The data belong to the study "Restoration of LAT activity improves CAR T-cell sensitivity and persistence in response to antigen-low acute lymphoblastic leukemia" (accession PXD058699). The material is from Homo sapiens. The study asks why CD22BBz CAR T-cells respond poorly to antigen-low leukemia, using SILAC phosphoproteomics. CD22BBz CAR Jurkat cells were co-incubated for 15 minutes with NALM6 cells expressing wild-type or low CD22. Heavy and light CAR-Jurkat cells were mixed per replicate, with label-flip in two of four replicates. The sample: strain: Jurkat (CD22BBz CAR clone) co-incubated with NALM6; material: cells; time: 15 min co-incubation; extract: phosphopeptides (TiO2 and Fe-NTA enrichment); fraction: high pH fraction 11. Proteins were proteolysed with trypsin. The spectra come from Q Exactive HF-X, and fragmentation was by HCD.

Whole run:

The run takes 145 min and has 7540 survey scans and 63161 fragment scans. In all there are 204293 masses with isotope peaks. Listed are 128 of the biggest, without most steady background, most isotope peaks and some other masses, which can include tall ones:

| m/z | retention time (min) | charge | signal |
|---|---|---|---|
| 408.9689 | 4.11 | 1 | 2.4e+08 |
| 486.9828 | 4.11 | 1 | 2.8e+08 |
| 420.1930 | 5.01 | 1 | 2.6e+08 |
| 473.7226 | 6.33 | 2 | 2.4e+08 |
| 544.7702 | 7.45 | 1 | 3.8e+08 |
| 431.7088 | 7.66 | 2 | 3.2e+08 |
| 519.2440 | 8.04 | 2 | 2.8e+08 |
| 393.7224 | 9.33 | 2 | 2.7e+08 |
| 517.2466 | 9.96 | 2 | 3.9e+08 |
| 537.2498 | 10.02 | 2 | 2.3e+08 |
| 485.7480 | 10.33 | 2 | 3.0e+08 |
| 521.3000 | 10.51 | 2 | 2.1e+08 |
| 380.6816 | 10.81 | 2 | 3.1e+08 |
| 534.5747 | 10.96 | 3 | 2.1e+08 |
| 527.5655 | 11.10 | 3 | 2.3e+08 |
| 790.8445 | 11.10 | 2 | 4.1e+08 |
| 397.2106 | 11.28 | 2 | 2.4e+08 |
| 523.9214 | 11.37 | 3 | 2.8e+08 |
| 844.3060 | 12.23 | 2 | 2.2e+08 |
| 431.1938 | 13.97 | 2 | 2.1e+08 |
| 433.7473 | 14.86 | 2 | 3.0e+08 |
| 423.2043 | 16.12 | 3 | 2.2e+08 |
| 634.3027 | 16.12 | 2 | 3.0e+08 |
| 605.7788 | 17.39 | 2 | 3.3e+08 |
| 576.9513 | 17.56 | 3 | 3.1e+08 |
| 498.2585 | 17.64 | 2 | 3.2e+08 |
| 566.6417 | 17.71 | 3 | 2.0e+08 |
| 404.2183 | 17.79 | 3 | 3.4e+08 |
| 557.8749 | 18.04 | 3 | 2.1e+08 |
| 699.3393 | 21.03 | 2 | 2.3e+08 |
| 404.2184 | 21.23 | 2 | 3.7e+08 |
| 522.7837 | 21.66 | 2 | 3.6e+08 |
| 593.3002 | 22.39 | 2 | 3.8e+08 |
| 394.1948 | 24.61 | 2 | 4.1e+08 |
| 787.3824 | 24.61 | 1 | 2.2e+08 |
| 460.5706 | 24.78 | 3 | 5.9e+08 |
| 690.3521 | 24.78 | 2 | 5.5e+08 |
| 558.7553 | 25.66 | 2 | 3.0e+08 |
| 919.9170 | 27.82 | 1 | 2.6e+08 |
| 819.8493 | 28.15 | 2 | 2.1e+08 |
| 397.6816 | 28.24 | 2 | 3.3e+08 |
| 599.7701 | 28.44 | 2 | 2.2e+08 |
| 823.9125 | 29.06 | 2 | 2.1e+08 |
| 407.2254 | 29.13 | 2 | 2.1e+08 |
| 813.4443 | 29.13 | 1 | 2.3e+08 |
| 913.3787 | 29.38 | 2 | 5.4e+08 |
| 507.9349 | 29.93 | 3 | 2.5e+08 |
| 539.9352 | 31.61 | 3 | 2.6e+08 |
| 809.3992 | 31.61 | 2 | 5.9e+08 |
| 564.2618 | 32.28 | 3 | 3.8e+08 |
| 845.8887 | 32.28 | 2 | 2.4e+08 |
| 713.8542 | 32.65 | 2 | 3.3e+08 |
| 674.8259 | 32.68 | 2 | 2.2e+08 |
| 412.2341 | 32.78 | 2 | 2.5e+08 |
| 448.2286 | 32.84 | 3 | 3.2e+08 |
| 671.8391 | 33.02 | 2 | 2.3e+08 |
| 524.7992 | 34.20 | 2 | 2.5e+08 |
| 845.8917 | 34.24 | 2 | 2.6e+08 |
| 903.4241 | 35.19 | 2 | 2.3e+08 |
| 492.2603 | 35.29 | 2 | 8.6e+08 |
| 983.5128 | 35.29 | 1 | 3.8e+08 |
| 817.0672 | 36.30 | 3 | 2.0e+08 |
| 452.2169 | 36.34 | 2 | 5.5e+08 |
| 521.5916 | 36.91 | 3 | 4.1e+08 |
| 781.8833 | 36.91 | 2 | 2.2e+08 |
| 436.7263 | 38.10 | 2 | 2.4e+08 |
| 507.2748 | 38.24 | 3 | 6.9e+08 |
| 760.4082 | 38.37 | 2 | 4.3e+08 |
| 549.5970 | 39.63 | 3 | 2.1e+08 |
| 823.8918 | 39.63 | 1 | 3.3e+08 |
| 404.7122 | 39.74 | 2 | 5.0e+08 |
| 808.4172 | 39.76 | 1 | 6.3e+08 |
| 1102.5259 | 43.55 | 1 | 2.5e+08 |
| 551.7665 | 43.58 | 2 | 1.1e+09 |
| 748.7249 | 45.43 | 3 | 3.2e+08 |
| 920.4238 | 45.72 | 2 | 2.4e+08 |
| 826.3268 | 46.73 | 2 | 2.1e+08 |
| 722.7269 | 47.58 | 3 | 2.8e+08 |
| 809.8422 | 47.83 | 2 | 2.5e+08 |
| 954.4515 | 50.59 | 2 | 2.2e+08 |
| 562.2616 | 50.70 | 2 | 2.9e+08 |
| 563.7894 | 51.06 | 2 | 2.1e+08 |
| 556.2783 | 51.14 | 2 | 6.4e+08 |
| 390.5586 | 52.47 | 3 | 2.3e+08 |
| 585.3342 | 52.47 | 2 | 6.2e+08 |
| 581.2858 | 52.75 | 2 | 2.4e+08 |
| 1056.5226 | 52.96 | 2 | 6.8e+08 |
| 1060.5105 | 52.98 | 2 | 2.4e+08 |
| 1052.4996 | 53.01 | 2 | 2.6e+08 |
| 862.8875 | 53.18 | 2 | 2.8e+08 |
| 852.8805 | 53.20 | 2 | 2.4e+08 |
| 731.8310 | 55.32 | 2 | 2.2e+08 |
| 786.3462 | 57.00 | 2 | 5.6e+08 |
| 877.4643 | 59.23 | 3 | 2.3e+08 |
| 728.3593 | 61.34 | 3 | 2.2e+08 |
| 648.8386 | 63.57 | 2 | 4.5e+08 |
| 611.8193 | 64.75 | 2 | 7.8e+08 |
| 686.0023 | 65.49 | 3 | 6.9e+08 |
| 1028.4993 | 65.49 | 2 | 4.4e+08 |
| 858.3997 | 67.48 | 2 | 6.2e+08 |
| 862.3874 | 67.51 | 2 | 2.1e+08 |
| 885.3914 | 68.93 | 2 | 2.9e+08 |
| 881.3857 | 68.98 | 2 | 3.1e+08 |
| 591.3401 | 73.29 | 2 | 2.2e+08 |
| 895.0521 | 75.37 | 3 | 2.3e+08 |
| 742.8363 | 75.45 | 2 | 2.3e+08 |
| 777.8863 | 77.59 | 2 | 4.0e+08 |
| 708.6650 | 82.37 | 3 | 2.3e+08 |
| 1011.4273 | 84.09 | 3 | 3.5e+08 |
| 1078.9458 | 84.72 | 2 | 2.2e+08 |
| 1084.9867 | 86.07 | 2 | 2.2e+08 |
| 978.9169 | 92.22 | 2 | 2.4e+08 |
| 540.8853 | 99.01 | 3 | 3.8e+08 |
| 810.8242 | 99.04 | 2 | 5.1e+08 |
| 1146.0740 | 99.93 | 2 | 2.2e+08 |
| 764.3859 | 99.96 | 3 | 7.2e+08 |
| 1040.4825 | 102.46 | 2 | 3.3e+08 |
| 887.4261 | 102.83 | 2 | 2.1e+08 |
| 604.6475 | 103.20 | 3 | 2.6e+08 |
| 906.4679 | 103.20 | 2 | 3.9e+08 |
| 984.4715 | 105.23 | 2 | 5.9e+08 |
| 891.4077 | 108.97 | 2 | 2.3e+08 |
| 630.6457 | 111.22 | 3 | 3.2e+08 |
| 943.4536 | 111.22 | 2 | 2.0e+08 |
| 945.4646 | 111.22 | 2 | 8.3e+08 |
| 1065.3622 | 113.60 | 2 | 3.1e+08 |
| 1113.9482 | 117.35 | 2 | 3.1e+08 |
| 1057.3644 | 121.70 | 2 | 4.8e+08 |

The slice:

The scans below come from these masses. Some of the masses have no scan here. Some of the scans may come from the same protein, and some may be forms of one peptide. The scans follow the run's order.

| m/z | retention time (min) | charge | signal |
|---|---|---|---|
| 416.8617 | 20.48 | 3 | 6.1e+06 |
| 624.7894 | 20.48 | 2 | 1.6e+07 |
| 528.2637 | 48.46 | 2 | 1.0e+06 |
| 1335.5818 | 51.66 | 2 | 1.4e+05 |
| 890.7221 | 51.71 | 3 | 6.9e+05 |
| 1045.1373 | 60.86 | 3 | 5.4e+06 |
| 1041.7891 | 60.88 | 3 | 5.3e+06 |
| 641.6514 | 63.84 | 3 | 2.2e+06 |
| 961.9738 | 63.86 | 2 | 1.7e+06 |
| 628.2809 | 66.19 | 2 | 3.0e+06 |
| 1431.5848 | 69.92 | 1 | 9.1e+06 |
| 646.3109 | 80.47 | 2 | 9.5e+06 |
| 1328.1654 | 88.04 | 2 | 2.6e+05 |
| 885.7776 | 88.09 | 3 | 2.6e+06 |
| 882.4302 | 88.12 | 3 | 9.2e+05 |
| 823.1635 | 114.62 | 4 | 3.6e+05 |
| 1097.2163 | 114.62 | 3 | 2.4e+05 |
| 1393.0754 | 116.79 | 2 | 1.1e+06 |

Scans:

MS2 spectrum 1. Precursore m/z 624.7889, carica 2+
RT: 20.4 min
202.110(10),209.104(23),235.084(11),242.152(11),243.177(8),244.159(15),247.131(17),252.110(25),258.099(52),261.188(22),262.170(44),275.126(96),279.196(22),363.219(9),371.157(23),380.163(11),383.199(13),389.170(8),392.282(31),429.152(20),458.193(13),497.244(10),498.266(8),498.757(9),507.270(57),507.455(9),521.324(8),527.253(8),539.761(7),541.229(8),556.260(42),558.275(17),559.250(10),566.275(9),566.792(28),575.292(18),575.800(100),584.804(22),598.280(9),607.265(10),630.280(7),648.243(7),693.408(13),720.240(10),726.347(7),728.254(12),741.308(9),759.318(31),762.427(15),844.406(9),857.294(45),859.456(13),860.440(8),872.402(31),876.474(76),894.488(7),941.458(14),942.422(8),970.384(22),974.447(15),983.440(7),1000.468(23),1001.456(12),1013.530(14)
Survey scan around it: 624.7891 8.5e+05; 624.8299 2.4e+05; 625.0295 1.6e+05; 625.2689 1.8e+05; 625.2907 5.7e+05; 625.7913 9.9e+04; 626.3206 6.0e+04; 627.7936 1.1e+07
Top hit: HHNS[+79.9663]TAELQK[+4.0251]
Confidence: secure, 98%
Could also be: none
Source protein: Multidrug resistance-associated protein 1 (ABCC1, P33527)
Identified fragments: {"internal-LQ": 242.152, "a2": 247.131, "internal-HN": 252.110, "y2-H2O": 261.188, "y2-NH3": 262.170, "b2": 275.126, "y2": 279.196, "b3-H2O": 371.157, "b7-H3PO4++": 380.163, "b3": 389.170, "y3": 392.282, "b7++": 429.152, "b4-H3PO4": 458.193, "y9-H3PO4++": 507.270, "y4": 521.324, "y9++": 556.260, "precursor-H3PO4++": 575.800, "b6-H3PO4": 630.280, "y6": 693.408, "b6": 728.254, "b7-H3PO4": 759.318, "y7-H3PO4": 762.427, "b7": 857.294, "b8-H3PO4": 872.402, "y8-H3PO4": 876.474, "b8": 970.384, "y8": 974.447, "b9-H3PO4": 1000.468, "y9-H3PO4": 1013.530}

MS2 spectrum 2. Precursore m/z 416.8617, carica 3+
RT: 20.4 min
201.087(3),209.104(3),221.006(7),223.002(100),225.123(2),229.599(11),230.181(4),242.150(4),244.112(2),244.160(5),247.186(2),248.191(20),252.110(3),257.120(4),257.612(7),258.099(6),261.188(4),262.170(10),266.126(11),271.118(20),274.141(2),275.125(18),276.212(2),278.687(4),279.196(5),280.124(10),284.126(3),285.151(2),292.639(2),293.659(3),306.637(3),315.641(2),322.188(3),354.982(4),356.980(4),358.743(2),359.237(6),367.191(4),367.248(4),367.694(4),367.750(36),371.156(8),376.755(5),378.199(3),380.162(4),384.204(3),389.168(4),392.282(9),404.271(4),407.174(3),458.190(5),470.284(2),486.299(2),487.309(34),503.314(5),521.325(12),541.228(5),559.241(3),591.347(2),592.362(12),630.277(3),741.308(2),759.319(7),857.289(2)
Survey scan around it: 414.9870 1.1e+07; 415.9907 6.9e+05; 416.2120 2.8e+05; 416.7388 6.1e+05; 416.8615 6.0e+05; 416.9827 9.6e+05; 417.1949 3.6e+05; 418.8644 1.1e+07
Same neutral mass as scan 1, at another charge and at about the same time. Shared peaks include that scan's b2, b3, b7, y2, y3 and y4.
Top hit: HHNS[+79.9663]TAELQK[+4.0251]
Confidence: probable, 95%
Could also be: none
Source protein: Multidrug resistance-associated protein 1 (ABCC1, P33527)
Identified fragments: {"b4-H3PO4++": 229.599, "y2-H2O": 261.188, "y2-NH3": 262.170, "b2": 275.125, "y2": 279.196, "b5-H3PO4++": 280.124, "b6-H3PO4++": 315.641, "b3-H2O": 371.156, "b7-H3PO4++": 380.162, "precursor-H3PO4+++": 384.204, "b3": 389.168, "y3": 392.282, "b4-H3PO4": 458.190, "y4-H2O": 503.314, "y4": 521.325, "b5-H3PO4": 559.241, "y5": 592.362, "b6-H3PO4": 630.277, "b7-H3PO4": 759.319, "b7": 857.289}

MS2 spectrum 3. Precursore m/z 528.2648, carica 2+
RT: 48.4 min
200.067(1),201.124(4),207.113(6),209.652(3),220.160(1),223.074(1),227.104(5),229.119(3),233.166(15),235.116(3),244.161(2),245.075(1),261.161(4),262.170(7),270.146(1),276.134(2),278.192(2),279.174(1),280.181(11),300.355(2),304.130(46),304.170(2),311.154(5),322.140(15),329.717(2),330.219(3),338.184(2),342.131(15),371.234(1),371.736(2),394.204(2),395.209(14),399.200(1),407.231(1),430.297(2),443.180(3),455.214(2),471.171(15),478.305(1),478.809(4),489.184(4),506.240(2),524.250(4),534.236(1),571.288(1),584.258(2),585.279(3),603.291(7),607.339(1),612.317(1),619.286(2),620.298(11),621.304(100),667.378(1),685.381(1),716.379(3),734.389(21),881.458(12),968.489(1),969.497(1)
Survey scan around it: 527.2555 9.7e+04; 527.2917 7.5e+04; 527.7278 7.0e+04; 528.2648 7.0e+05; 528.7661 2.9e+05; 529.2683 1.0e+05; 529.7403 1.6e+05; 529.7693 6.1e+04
Top hit: SSFLPEDEK[+4.0251]
Confidence: secure, 99%
Could also be: none
Source protein: Adenosine deaminase (ADA, P00813)
Identified fragments: {"internal-PE": 227.104, "internal-FL-CO": 233.166, "internal-ED": 245.075, "internal-FL": 261.161, "y2-H2O": 262.170, "y2": 280.181, "b3-H2O": 304.130, "y5++": 311.154, "b3": 322.140, "internal-PED": 342.131, "y3": 395.209, "internal-LPED": 455.214, "internal-PEDE": 471.171, "y4-H2O": 506.240, "y4": 524.250, "y5-H2O": 603.291, "y5": 621.304, "y6-H2O": 716.379, "y6": 734.389, "y7": 881.458, "y8": 968.489, "y8 isotope": 969.497}

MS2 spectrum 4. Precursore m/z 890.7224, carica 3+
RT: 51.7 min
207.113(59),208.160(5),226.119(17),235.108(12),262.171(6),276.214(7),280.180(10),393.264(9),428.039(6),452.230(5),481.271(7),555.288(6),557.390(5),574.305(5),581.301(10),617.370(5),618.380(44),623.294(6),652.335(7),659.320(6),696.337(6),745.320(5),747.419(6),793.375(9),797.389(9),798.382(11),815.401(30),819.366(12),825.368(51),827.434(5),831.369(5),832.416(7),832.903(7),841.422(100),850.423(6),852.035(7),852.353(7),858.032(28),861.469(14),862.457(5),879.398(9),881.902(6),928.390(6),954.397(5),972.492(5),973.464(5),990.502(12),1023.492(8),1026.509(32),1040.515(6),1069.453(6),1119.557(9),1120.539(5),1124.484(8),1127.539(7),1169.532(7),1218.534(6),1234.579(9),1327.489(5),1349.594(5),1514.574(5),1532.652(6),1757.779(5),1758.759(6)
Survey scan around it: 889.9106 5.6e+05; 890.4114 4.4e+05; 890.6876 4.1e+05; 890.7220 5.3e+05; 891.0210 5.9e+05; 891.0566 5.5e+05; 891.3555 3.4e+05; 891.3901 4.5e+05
Top hit: SFGNNK[+4.0251]YPQNS[+79.9663]DDEENEPQIEK[+4.0251]
Confidence: secure, 99%
Could also be: none
Source protein: DNA polymerase zeta catalytic subunit (REV3L, O60673)
Identified fragments: {"a2": 207.113, "internal-PQ": 226.119, "b2": 235.108, "y2-H2O": 262.171, "y2": 280.180, "y3": 393.264, "y5": 618.380, "b6": 652.335, "y6": 747.419, "b7-H2O": 797.389, "b7-NH3": 798.382, "b7": 815.401, "y7": 861.469, "y15-H3PO4++": 879.398, "y15++": 928.390, "y8-H2O": 972.492, "y8-NH3": 973.464, "y8": 990.502, "b9-NH3": 1023.492, "b9": 1040.515, "y9": 1119.557, "y18-NH3++": 1124.484, "y20-H3PO4++": 1169.532, "y20++": 1218.534, "y10": 1234.579, "y11": 1349.594, "y13-H3PO4": 1532.652, "y15-H3PO4": 1757.779}

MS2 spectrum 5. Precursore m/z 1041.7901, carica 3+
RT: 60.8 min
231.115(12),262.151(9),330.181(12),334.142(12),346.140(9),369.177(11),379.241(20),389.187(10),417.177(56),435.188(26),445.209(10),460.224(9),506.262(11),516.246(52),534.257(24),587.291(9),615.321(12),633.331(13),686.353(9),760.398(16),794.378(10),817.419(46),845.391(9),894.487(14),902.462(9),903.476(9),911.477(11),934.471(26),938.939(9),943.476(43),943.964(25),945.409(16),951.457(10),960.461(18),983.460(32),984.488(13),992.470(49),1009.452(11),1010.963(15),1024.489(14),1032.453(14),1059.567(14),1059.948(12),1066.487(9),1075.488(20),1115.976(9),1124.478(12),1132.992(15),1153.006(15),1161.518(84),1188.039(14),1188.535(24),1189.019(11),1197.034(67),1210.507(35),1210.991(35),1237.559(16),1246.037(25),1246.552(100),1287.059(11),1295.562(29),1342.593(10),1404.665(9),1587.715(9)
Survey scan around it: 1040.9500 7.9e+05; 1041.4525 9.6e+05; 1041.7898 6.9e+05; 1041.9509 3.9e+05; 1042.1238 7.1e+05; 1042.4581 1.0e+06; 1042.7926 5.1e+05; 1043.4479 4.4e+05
Top hit: ADFTVVAGDEGSSTTGGS[+79.9663]SEENKGPSGSAVSR
Confidence: uncertain, 55%
Could also be: ADFTVVAGDEGSSTTGGSS[+79.9663]EENKGPSGSAVSR (outside chance, 20%)
Localization is not certain.
Source protein: DNA ligase 3 (LIG3, P49916), if the peptide is right
Identified fragments, taking the likeliest candidate: {"y2": 262.151, "b3": 334.142, "b4-H2O": 417.177, "b4": 435.188, "a5": 506.262, "b5-H2O": 516.246, "b5": 534.257, "b6-H2O": 615.321, "b6": 633.331, "b7-H2O": 686.353, "y8": 760.398, "y17-H3PO4++": 794.378, "y9": 817.419, "y20-H3PO4++": 938.939, "y22-H3PO4++": 1010.963, "y11": 1059.567, "y22++": 1059.948, "y23-H3PO4++": 1075.488, "y23-NH3++": 1115.976, "y23++": 1124.478, "y24-H3PO4++": 1132.992, "y25-H3PO4++": 1161.518, "y26-H3PO4++": 1197.034, "y25++": 1210.507, "y26++": 1246.037, "y27-H3PO4++": 1246.552, "y27-NH3++": 1287.059, "y27++": 1295.562, "y14": 1404.665, "y17-H3PO4": 1587.715}

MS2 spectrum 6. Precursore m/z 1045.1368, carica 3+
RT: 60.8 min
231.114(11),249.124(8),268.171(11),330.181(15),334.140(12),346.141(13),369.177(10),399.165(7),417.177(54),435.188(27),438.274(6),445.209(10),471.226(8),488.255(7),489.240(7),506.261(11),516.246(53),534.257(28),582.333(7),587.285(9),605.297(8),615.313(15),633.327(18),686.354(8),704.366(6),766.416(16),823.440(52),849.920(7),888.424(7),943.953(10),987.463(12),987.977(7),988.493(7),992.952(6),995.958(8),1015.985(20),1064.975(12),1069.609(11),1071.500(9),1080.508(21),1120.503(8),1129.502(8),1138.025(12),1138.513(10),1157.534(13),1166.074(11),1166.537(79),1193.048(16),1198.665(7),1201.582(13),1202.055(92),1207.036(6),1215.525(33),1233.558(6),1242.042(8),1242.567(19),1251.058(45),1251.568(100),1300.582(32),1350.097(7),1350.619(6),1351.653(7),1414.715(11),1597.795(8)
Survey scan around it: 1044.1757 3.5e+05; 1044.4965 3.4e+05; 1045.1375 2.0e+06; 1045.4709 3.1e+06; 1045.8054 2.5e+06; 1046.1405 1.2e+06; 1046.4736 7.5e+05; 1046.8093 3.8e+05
Top hit: ADFTVVAGDEGSSTTGGS[+79.9663]SEENK[+4.0251]GPSGSAVSR[+6.0201]
Confidence: favoured, 65%
Could also be: ADFTVVAGDEGSSTT[+79.9663]GGSSEENK[+4.0251]GPSGSAVSR[+6.0201] (outside chance, 15%); ADFTVVAGDEGSSTTGGSS[+79.9663]EENK[+4.0251]GPSGSAVSR[+6.0201] (outside chance, 10%)
Localization is not certain.
Source protein: DNA ligase 3 (LIG3, P49916)
Identified fragments, taking the likeliest candidate: {"internal-FT-H2O": 231.114, "internal-FT": 249.124, "y2": 268.171, "b3": 334.140, "b4-H2O": 417.177, "b4": 435.188, "y4": 438.274, "a5": 506.261, "b5-H2O": 516.246, "b5": 534.257, "y6": 582.333, "b6-H2O": 615.313, "b6": 633.327, "b7-H2O": 686.354, "b7": 704.366, "y8": 766.416, "y9": 823.440, "y18-H3PO4++": 849.920, "y20-H3PO4++": 943.953, "y21-H3PO4++": 987.463, "y20++": 992.952, "y22-H3PO4++": 1015.985, "y22++": 1064.975, "y11": 1069.609, "y23-H3PO4++": 1080.508, "y23-H2O++": 1120.503, "y23++": 1129.502, "y24-H3PO4++": 1138.025, "y25-H3PO4++": 1166.537, "y12": 1198.665, "y26-H3PO4++": 1202.055, "y25++": 1215.525, "y26-H2O++": 1242.042, "y26++": 1251.058, "y27-H3PO4++": 1251.568, "y27++": 1300.582, "y28++": 1350.097, "y29-H3PO4++": 1351.653, "y14": 1414.715, "y17-H3PO4": 1597.795}

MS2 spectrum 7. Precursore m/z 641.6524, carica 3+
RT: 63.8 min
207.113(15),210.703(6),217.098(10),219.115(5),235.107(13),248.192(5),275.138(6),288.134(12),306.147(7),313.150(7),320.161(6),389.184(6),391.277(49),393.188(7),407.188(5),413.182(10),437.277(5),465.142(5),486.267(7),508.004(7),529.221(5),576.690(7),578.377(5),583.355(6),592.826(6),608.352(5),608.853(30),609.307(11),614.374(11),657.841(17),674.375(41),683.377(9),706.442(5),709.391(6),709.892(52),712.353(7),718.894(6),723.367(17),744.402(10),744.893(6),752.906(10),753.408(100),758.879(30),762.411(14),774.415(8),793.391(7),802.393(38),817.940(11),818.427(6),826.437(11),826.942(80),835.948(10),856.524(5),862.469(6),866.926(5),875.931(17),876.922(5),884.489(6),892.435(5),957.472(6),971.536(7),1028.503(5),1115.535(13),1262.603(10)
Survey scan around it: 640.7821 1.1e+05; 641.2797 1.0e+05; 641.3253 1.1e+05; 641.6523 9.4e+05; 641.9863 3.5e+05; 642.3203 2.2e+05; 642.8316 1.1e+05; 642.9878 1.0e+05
Top hit: TAFSAMTQNPR[+6.0201]PGS[+79.9663]PLR[+6.0201]
Confidence: secure, 99%
Could also be: none
Source protein: DNA polymerase zeta catalytic subunit (REV3L, O60673)
Identified fragments: {"internal-FS-CO": 207.113, "internal-FS-H2O": 217.098, "internal-AF": 219.115, "internal-FS": 235.107, "internal-AFS-H2O": 288.134, "internal-AFS": 306.147, "b3": 320.161, "b4-H2O": 389.184, "y3": 391.277, "b4": 407.188, "y8-H3PO4++": 437.277, "y8++": 486.267, "y11-H3PO4++": 608.853, "y6-H3PO4": 614.374, "y11++": 657.841, "y12-H3PO4++": 674.375, "y13-H3PO4++": 709.892, "y6": 712.353, "y12++": 723.367, "y14-H3PO4++": 753.408, "y13++": 758.879, "y14-H2O++": 793.391, "y14++": 802.393, "y15-H3PO4++": 826.942, "y16-H3PO4++": 862.469, "y15-H2O++": 866.926, "y15++": 875.931, "y8": 971.536}

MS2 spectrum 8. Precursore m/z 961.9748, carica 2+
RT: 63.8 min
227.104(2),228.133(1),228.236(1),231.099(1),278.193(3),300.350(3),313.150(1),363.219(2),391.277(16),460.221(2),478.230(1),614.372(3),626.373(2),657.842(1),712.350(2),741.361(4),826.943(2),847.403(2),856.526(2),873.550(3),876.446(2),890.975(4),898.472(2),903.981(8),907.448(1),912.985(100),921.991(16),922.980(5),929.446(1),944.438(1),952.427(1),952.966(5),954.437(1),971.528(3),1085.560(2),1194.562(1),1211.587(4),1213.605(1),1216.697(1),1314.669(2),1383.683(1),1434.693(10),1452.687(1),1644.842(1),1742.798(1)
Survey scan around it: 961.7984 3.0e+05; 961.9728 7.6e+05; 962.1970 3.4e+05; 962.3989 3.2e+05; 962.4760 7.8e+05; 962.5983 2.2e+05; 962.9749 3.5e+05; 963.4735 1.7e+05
Same neutral mass as scan 7, in a different charge state and at about the same time. Recurring here: that scan's y3, y6, y8 and y11++.
Top hit: TAFSAMTQNPR[+6.0201]PGS[+79.9663]PLR[+6.0201]
Confidence: secure, 99%
Could also be: none
Source protein: DNA polymerase zeta catalytic subunit (REV3L, O60673)
Identified fragments: {"y3": 391.277, "b5-H2O": 460.221, "b5": 478.230, "y6-H3PO4": 614.372, "y11++": 657.842, "y6": 712.350, "y15-H3PO4++": 826.943, "y8-H3PO4": 873.550, "precursor-H3PO4++": 912.985, "b9": 952.427, "precursor-H2O++": 952.966, "y8": 971.528, "y9": 1085.560, "b11-NH3": 1194.562, "b11": 1211.587, "y10": 1213.605, "y11-H3PO4": 1216.697, "y11": 1314.669, "b14-H3PO4": 1434.693, "b16-H3PO4": 1644.842, "b16": 1742.798}

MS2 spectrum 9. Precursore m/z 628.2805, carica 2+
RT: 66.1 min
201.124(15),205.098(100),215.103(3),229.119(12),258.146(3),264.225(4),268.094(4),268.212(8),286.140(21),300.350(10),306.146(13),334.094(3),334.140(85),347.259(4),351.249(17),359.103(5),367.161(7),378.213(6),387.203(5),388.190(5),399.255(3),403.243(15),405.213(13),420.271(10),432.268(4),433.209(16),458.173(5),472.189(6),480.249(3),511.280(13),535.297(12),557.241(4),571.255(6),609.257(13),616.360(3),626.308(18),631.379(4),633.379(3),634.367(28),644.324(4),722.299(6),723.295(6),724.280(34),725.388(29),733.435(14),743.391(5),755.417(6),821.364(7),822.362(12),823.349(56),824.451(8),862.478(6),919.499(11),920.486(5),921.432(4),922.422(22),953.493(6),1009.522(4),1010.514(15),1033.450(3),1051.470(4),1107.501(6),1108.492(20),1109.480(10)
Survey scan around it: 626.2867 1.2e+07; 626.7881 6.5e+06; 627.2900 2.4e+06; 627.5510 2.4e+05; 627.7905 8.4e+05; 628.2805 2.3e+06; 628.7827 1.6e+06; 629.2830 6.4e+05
Top hit: FGSLT[+79.9663]M[+15.9949]DGGLR[+6.0201]
Confidence: outside chance, 35%
Could also be: FGS[+79.9663]LTM[+15.9949]DGGLR[+6.0201] (outside chance, 5%)
Localization is not certain.
Source protein: Serine/threonine-protein kinase TBK1 (TBK1, Q9UHD2), if the peptide is right
Identified fragments, taking the likeliest candidate: {"b2": 205.098, "internal-GSL": 258.146, "y3": 351.249, "b4-H2O": 387.203, "b4": 405.213, "y9-H3PO4": 953.493, "y10-H3PO4": 1010.514, "y9-H2O": 1033.450, "y9": 1051.470, "y10": 1108.492}

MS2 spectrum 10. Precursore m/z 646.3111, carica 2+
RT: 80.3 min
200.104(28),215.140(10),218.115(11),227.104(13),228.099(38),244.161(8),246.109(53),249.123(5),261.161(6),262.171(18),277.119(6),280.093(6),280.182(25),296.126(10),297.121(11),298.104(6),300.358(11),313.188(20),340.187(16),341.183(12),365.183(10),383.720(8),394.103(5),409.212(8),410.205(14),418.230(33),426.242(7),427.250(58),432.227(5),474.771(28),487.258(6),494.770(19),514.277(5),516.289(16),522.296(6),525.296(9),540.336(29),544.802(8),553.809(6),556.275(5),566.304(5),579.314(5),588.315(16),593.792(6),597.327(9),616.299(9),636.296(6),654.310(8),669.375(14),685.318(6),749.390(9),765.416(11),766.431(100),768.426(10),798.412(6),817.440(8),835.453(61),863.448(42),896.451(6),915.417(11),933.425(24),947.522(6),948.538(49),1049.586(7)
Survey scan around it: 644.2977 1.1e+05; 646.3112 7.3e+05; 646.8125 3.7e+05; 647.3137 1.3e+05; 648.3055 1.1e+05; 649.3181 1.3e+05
Top hit: SGTLS[+79.9663]PEIFEK[+4.0251]
Confidence: secure, 99%
Could also be: none
Source protein: DNA polymerase zeta catalytic subunit (REV3L, O60673)
Identified fragments: {"internal-TL": 215.140, "a3": 218.115, "internal-PE": 227.104, "b3-H2O": 228.099, "b3": 246.109, "internal-FE-CO": 249.123, "internal-IF": 261.161, "y2-H2O": 262.171, "internal-FE": 277.119, "y2": 280.182, "internal-PEI": 340.187, "b4-H2O": 341.183, "y6++": 383.720, "internal-S[+79.9663]PE": 394.103, "y7-H3PO4++": 418.230, "y3": 427.250, "y8-H3PO4++": 474.771, "internal-PEIF": 487.258, "y9-H3PO4++": 525.296, "y4": 540.336, "y10-H3PO4++": 553.809, "y10-H2O++": 593.792, "precursor-H3PO4++": 597.327, "internal-PEIFE": 616.299, "b7-H3PO4": 654.310, "y5": 669.375, "y6": 766.431, "y7-H3PO4": 835.453, "y7-H2O": 915.417, "y7": 933.425, "y8-H3PO4": 948.538, "y9-H3PO4": 1049.586}

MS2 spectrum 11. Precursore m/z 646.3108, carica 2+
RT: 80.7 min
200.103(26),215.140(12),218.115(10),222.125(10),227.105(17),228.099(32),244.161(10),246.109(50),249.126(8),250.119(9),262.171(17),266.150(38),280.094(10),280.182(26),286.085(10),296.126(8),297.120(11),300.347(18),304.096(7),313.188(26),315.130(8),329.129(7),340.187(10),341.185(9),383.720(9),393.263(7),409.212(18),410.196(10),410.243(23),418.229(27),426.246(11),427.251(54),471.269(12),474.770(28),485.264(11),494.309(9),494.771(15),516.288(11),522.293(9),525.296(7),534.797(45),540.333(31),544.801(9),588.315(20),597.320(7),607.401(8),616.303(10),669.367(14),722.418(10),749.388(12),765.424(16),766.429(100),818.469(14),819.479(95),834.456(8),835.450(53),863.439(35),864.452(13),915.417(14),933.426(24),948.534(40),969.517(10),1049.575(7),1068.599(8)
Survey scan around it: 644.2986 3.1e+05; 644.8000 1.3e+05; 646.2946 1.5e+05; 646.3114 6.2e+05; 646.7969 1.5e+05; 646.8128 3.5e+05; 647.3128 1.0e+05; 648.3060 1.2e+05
Same precursor as scan 10 and at about the same time. Recurring here: that scan's b3, y2, y3, y4, y5, y6, y6++ and y7.
Top hit: SGTLS[+79.9663]PEIFEK[+4.0251]
Confidence: secure, 99%
Could also be: none
Source protein: DNA polymerase zeta catalytic subunit (REV3L, O60673)
Identified fragments: {"internal-TL": 215.140, "a3": 218.115, "internal-PE": 227.105, "b3-H2O": 228.099, "b3": 246.109, "y2-H2O": 262.171, "y2": 280.182, "internal-PEI": 340.187, "b4-H2O": 341.185, "y6++": 383.720, "y7-H3PO4++": 418.229, "y3": 427.251, "y8-H3PO4++": 474.770, "y9-H3PO4++": 525.296, "y4": 540.333, "precursor-H3PO4++": 597.320, "y5": 669.367, "y6": 766.429, "y7-H3PO4": 835.450, "y7-H2O": 915.417, "y7": 933.426, "y8-H3PO4": 948.534, "y9-H3PO4": 1049.575}

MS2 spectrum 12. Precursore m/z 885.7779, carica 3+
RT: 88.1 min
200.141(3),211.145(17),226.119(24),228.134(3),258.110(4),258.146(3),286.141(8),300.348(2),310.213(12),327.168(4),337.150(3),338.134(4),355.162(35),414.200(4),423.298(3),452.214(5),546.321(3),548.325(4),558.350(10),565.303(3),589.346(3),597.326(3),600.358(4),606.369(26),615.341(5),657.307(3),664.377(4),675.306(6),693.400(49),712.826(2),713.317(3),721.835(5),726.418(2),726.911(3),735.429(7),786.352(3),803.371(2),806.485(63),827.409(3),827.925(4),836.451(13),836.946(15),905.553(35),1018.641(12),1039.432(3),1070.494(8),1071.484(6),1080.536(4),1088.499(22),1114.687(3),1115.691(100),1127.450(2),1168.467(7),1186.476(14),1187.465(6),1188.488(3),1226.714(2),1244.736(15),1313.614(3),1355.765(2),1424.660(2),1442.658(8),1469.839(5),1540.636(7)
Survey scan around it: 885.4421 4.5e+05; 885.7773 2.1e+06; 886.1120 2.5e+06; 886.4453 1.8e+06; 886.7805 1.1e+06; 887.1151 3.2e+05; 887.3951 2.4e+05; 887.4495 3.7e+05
Top hit: DGIQK[+4.0251]S[+79.9663]PC[+57.0215]SEPQEPLVISPINTR[+6.0201]
Confidence: secure, 99%
Could also be: none
Source protein: DNA polymerase zeta catalytic subunit (REV3L, O60673)
Identified fragments: {"internal-IN-CO": 200.141, "internal-PL": 211.145, "internal-PQ": 226.119, "internal-IN": 228.134, "internal-QE": 258.110, "a3": 258.146, "b3": 286.141, "internal-PLV": 310.213, "internal-EPQ-H2O": 337.150, "internal-EPQ": 355.162, "b4": 414.200, "internal-PLVI": 423.298, "internal-PQEP": 452.214, "b5": 546.321, "y10++": 558.350, "internal-PQEPL": 565.303, "y5-NH3": 589.346, "y5": 606.369, "b6-H3PO4": 615.341, "b12-H3PO4++": 657.307, "y6": 693.400, "b6": 713.317, "b13-H3PO4++": 721.835, "y13-H2O++": 726.418, "y13-NH3++": 726.911, "y13++": 735.429, "y7": 806.485, "y8": 905.553, "y9": 1018.641, "b9-H2O": 1039.432, "b10-H3PO4": 1088.499, "y10": 1115.691, "b10-H2O": 1168.467, "b10": 1186.476, "y11-H2O": 1226.714, "y11": 1244.736, "b12-H3PO4": 1313.614, "y12-NH3": 1355.765, "b13-H3PO4": 1442.658, "y13": 1469.839, "b13": 1540.636}

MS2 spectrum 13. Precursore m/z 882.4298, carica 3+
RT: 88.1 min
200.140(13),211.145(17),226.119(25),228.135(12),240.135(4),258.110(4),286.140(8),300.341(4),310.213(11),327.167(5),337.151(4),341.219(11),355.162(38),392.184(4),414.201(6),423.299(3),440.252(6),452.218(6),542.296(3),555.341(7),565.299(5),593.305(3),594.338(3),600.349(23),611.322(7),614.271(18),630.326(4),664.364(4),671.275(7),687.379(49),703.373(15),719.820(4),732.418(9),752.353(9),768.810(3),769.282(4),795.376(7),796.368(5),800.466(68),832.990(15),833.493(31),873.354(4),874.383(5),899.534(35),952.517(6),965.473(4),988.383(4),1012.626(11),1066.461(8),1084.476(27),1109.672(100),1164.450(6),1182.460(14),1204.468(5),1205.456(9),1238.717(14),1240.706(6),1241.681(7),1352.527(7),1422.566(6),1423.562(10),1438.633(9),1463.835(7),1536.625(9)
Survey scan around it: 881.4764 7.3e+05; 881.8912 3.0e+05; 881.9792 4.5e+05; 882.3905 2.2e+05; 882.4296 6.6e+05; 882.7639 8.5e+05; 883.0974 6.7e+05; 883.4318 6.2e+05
Top hit: DGIQKS[+79.9663]PC[+57.0215]SEPQEPLVISPINTR
Confidence: probable, 95%
Could also be: none
Source protein: DNA polymerase zeta catalytic subunit (REV3L, O60673)
Identified fragments: {"internal-IN-CO": 200.140, "internal-PL": 211.145, "internal-PQ": 226.119, "internal-IN": 228.135, "internal-QE": 258.110, "b3": 286.140, "internal-PLV": 310.213, "internal-EPQ-H2O": 337.151, "internal-EPQ": 355.162, "b4": 414.201, "internal-PLVI": 423.299, "internal-PQEP": 452.218, "b5": 542.296, "y10++": 555.341, "internal-PQEPL": 565.299, "y5": 600.349, "b6-H3PO4": 611.322, "y6": 687.379, "b13-H3PO4++": 719.820, "y13++": 732.418, "b13++": 768.810, "y7": 800.466, "y8": 899.534, "y9": 1012.626, "b10-H3PO4": 1084.476, "y10": 1109.672, "b10-H2O": 1164.450, "b10": 1182.460, "y11": 1238.717, "b13-H3PO4": 1438.633, "y13": 1463.835, "b13": 1536.625}

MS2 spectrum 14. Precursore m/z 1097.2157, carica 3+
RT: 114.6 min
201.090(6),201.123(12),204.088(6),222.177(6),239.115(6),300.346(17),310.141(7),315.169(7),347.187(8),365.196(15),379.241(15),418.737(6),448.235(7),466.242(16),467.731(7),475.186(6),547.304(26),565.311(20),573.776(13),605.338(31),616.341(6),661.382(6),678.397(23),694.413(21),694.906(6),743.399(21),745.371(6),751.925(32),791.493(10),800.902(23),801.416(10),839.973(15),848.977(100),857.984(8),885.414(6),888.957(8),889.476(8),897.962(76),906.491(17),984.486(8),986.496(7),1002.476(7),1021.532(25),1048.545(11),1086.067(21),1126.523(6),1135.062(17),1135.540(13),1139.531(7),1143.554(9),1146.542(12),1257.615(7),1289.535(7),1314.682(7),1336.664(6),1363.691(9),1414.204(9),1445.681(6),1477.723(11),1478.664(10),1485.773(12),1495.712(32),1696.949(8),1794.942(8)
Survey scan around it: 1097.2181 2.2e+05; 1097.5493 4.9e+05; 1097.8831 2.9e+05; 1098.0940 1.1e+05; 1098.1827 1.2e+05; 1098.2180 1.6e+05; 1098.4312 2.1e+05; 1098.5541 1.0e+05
Top hit: INHTVILDDPFDDPPDLLIPDR[+6.0201]S[+79.9663]PEPTR[+6.0201]
Confidence: secure, 99%
Could also be: none
Source protein: Peptidyl-prolyl cis-trans isomerase-like 4 (PPIL4, Q8WUA2)
Identified fragments: {"internal-TV": 201.123, "internal-HT": 239.115, "internal-DPP": 310.141, "b3-H2O": 347.187, "b3": 365.196, "y3": 379.241, "y7-H3PO4++": 418.737, "b4-H2O": 448.235, "b4": 466.242, "y7++": 467.731, "internal-DDPF": 475.186, "b5-H2O": 547.304, "b5": 565.311, "y9++": 573.776, "y5": 605.338, "b6": 678.397, "y12-H3PO4++": 694.413, "y12++": 743.399, "y13-H3PO4++": 751.925, "b7": 791.493, "y13++": 800.902, "y15-H3PO4++": 848.977, "y15-H2O++": 888.957, "b8-NH3": 889.476, "y15++": 897.962, "b8": 906.491, "b9": 1021.532, "y9-H3PO4": 1048.545, "y19-H3PO4++": 1086.067, "y19-NH3++": 1126.523, "y19++": 1135.062, "y20-H3PO4++": 1143.554, "y9": 1146.542, "y22-H3PO4++": 1257.615, "y24-H3PO4++": 1363.691, "y25-H3PO4++": 1414.204, "b13-H2O": 1477.723, "b13-NH3": 1478.664, "y12": 1485.773, "b13": 1495.712, "y15-H3PO4": 1696.949, "y15": 1794.942}

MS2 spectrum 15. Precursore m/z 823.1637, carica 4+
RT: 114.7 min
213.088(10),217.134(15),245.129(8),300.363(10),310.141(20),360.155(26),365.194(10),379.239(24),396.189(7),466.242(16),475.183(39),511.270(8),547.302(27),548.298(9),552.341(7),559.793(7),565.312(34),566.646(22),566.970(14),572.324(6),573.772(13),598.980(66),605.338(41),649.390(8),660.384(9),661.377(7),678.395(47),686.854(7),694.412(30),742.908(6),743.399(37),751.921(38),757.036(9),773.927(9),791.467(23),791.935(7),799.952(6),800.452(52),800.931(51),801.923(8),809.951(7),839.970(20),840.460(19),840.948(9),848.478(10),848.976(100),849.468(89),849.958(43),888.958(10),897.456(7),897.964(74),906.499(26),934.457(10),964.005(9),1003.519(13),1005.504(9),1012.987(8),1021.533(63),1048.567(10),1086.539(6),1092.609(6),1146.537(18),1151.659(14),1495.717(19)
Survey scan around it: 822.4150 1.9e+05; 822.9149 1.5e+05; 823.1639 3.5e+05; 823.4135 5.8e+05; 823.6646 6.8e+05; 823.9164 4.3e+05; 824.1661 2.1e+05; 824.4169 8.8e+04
Same neutral mass as scan 14, at another charge and at about the same time. Recurring here: that scan's b9, b13, y3, y5, y9, y9++, y12++ and y15++.
Top hit: INHTVILDDPFDDPPDLLIPDR[+6.0201]S[+79.9663]PEPTR[+6.0201]
Confidence: secure, 99%
Could also be: none
Source protein: Peptidyl-prolyl cis-trans isomerase-like 4 (PPIL4, Q8WUA2)
Identified fragments: {"internal-DP": 213.088, "internal-PF-CO": 217.134, "internal-PF": 245.129, "internal-DPP": 310.141, "internal-DPF": 360.155, "b3": 365.194, "y3": 379.239, "b4": 466.242, "internal-DDPF": 475.183, "b9++": 511.270, "b5-H2O": 547.302, "internal-PDLLI": 552.341, "b10++": 559.793, "b5": 565.312, "y9++": 573.772, "y15+++": 598.980, "y5": 605.338, "internal-PPDLLI": 649.390, "b6-H2O": 660.384, "b6": 678.395, "y11++": 686.854, "y12-H3PO4++": 694.412, "y12++": 743.399, "y13-H3PO4++": 751.921, "y19+++": 757.036, "y14-H3PO4++": 800.452, "y15-H3PO4++": 848.976, "y15-H2O++": 888.958, "y15++": 897.964, "b8": 906.499, "y7": 934.457, "y17-H3PO4++": 964.005, "b9-H2O": 1003.519, "y17++": 1012.987, "b9": 1021.533, "y9-H3PO4": 1048.567, "y9": 1146.537, "b13": 1495.717}

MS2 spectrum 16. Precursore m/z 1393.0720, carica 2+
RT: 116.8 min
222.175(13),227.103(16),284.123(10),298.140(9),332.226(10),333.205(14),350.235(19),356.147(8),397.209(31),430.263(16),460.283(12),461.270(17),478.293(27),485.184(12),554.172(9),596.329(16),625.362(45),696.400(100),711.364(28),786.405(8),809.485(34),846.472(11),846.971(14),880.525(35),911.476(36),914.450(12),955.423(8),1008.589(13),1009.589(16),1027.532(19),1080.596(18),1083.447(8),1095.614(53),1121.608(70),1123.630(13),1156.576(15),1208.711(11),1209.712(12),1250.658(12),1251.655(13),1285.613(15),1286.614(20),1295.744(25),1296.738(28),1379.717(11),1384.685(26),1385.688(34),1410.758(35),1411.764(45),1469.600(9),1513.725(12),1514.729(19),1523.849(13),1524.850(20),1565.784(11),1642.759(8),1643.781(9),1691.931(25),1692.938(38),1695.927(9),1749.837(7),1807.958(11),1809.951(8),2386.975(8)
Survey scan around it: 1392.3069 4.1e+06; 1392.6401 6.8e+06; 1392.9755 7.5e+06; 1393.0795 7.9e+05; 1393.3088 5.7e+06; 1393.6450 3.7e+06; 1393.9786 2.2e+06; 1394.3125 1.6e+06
Top hit: ILDEDS[+79.9663]WS[+79.9663]DGEQEPITVDQTWR[+6.0201]
Confidence: uncertain, 60%
Could also be: none
Source protein: KAT8 regulatory NSL complex subunit 2 (KANSL2, Q9H9L4), if the peptide is right
Identified fragments: {"y4": 596.329, "y5": 711.364, "y7": 911.476, "y9": 1121.608, "y10": 1250.658, "y10 isotope": 1251.655}

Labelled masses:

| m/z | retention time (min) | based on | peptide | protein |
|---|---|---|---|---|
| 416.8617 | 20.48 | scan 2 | HHNS[+79.9663]TAELQK[+4.0251] | ABCC1 |
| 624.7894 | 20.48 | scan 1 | HHNS[+79.9663]TAELQK[+4.0251] | ABCC1 |
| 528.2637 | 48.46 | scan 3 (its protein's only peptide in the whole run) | SSFLPEDEK[+4.0251] | ADA (rests on one peptide) |
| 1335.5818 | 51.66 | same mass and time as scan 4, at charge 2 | SFGNNK[+4.0251]YPQNS[+79.9663]DDEENEPQIEK[+4.0251] | REV3L |
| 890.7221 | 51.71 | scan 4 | SFGNNK[+4.0251]YPQNS[+79.9663]DDEENEPQIEK[+4.0251] | REV3L |
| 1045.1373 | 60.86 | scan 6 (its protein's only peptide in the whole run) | ADFTVVAGDEGSSTTGGS[+79.9663]SEENK[+4.0251]GPSGSAVSR[+6.0201] (site uncertain) | LIG3 (rests on one peptide) |
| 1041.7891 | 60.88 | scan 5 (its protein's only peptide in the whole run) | ADFTVVAGDEGSSTTGGS[+79.9663]SEENKGPSGSAVSR (uncertain) | LIG3, if the peptide is right (rests on one peptide) |
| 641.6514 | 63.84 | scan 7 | TAFSAMTQNPR[+6.0201]PGS[+79.9663]PLR[+6.0201] | REV3L |
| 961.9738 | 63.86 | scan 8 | TAFSAMTQNPR[+6.0201]PGS[+79.9663]PLR[+6.0201] | REV3L |
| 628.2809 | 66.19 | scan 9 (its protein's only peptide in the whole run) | FGSLT[+79.9663]M[+15.9949]DGGLR[+6.0201] (only a guess) | TBK1, if the peptide is right (rests on one peptide) |
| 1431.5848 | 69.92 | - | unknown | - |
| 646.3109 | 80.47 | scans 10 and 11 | SGTLS[+79.9663]PEIFEK[+4.0251] | REV3L |
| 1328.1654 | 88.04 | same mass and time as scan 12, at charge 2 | DGIQK[+4.0251]S[+79.9663]PC[+57.0215]SEPQEPLVISPINTR[+6.0201] | REV3L |
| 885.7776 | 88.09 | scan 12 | DGIQK[+4.0251]S[+79.9663]PC[+57.0215]SEPQEPLVISPINTR[+6.0201] | REV3L |
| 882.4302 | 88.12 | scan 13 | DGIQKS[+79.9663]PC[+57.0215]SEPQEPLVISPINTR | REV3L |
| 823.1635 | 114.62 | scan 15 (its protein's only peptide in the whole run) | INHTVILDDPFDDPPDLLIPDR[+6.0201]S[+79.9663]PEPTR[+6.0201] | PPIL4 (rests on one peptide) |
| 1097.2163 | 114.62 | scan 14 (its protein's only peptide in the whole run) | INHTVILDDPFDDPPDLLIPDR[+6.0201]S[+79.9663]PEPTR[+6.0201] | PPIL4 (rests on one peptide) |
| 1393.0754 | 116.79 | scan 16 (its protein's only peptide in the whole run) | ILDEDS[+79.9663]WS[+79.9663]DGEQEPITVDQTWR[+6.0201] (uncertain) | KANSL2, if the peptide is right (rests on one peptide) |

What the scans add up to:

- Scans 4, 7, 8, 10, 11, 12 and 13: 4 peptides of DNA polymerase zeta catalytic subunit (REV3L, O60673). These scans cover residues 439-460, 1720-1730, 1954-1970 and 2166-2188 of its 3130 residues.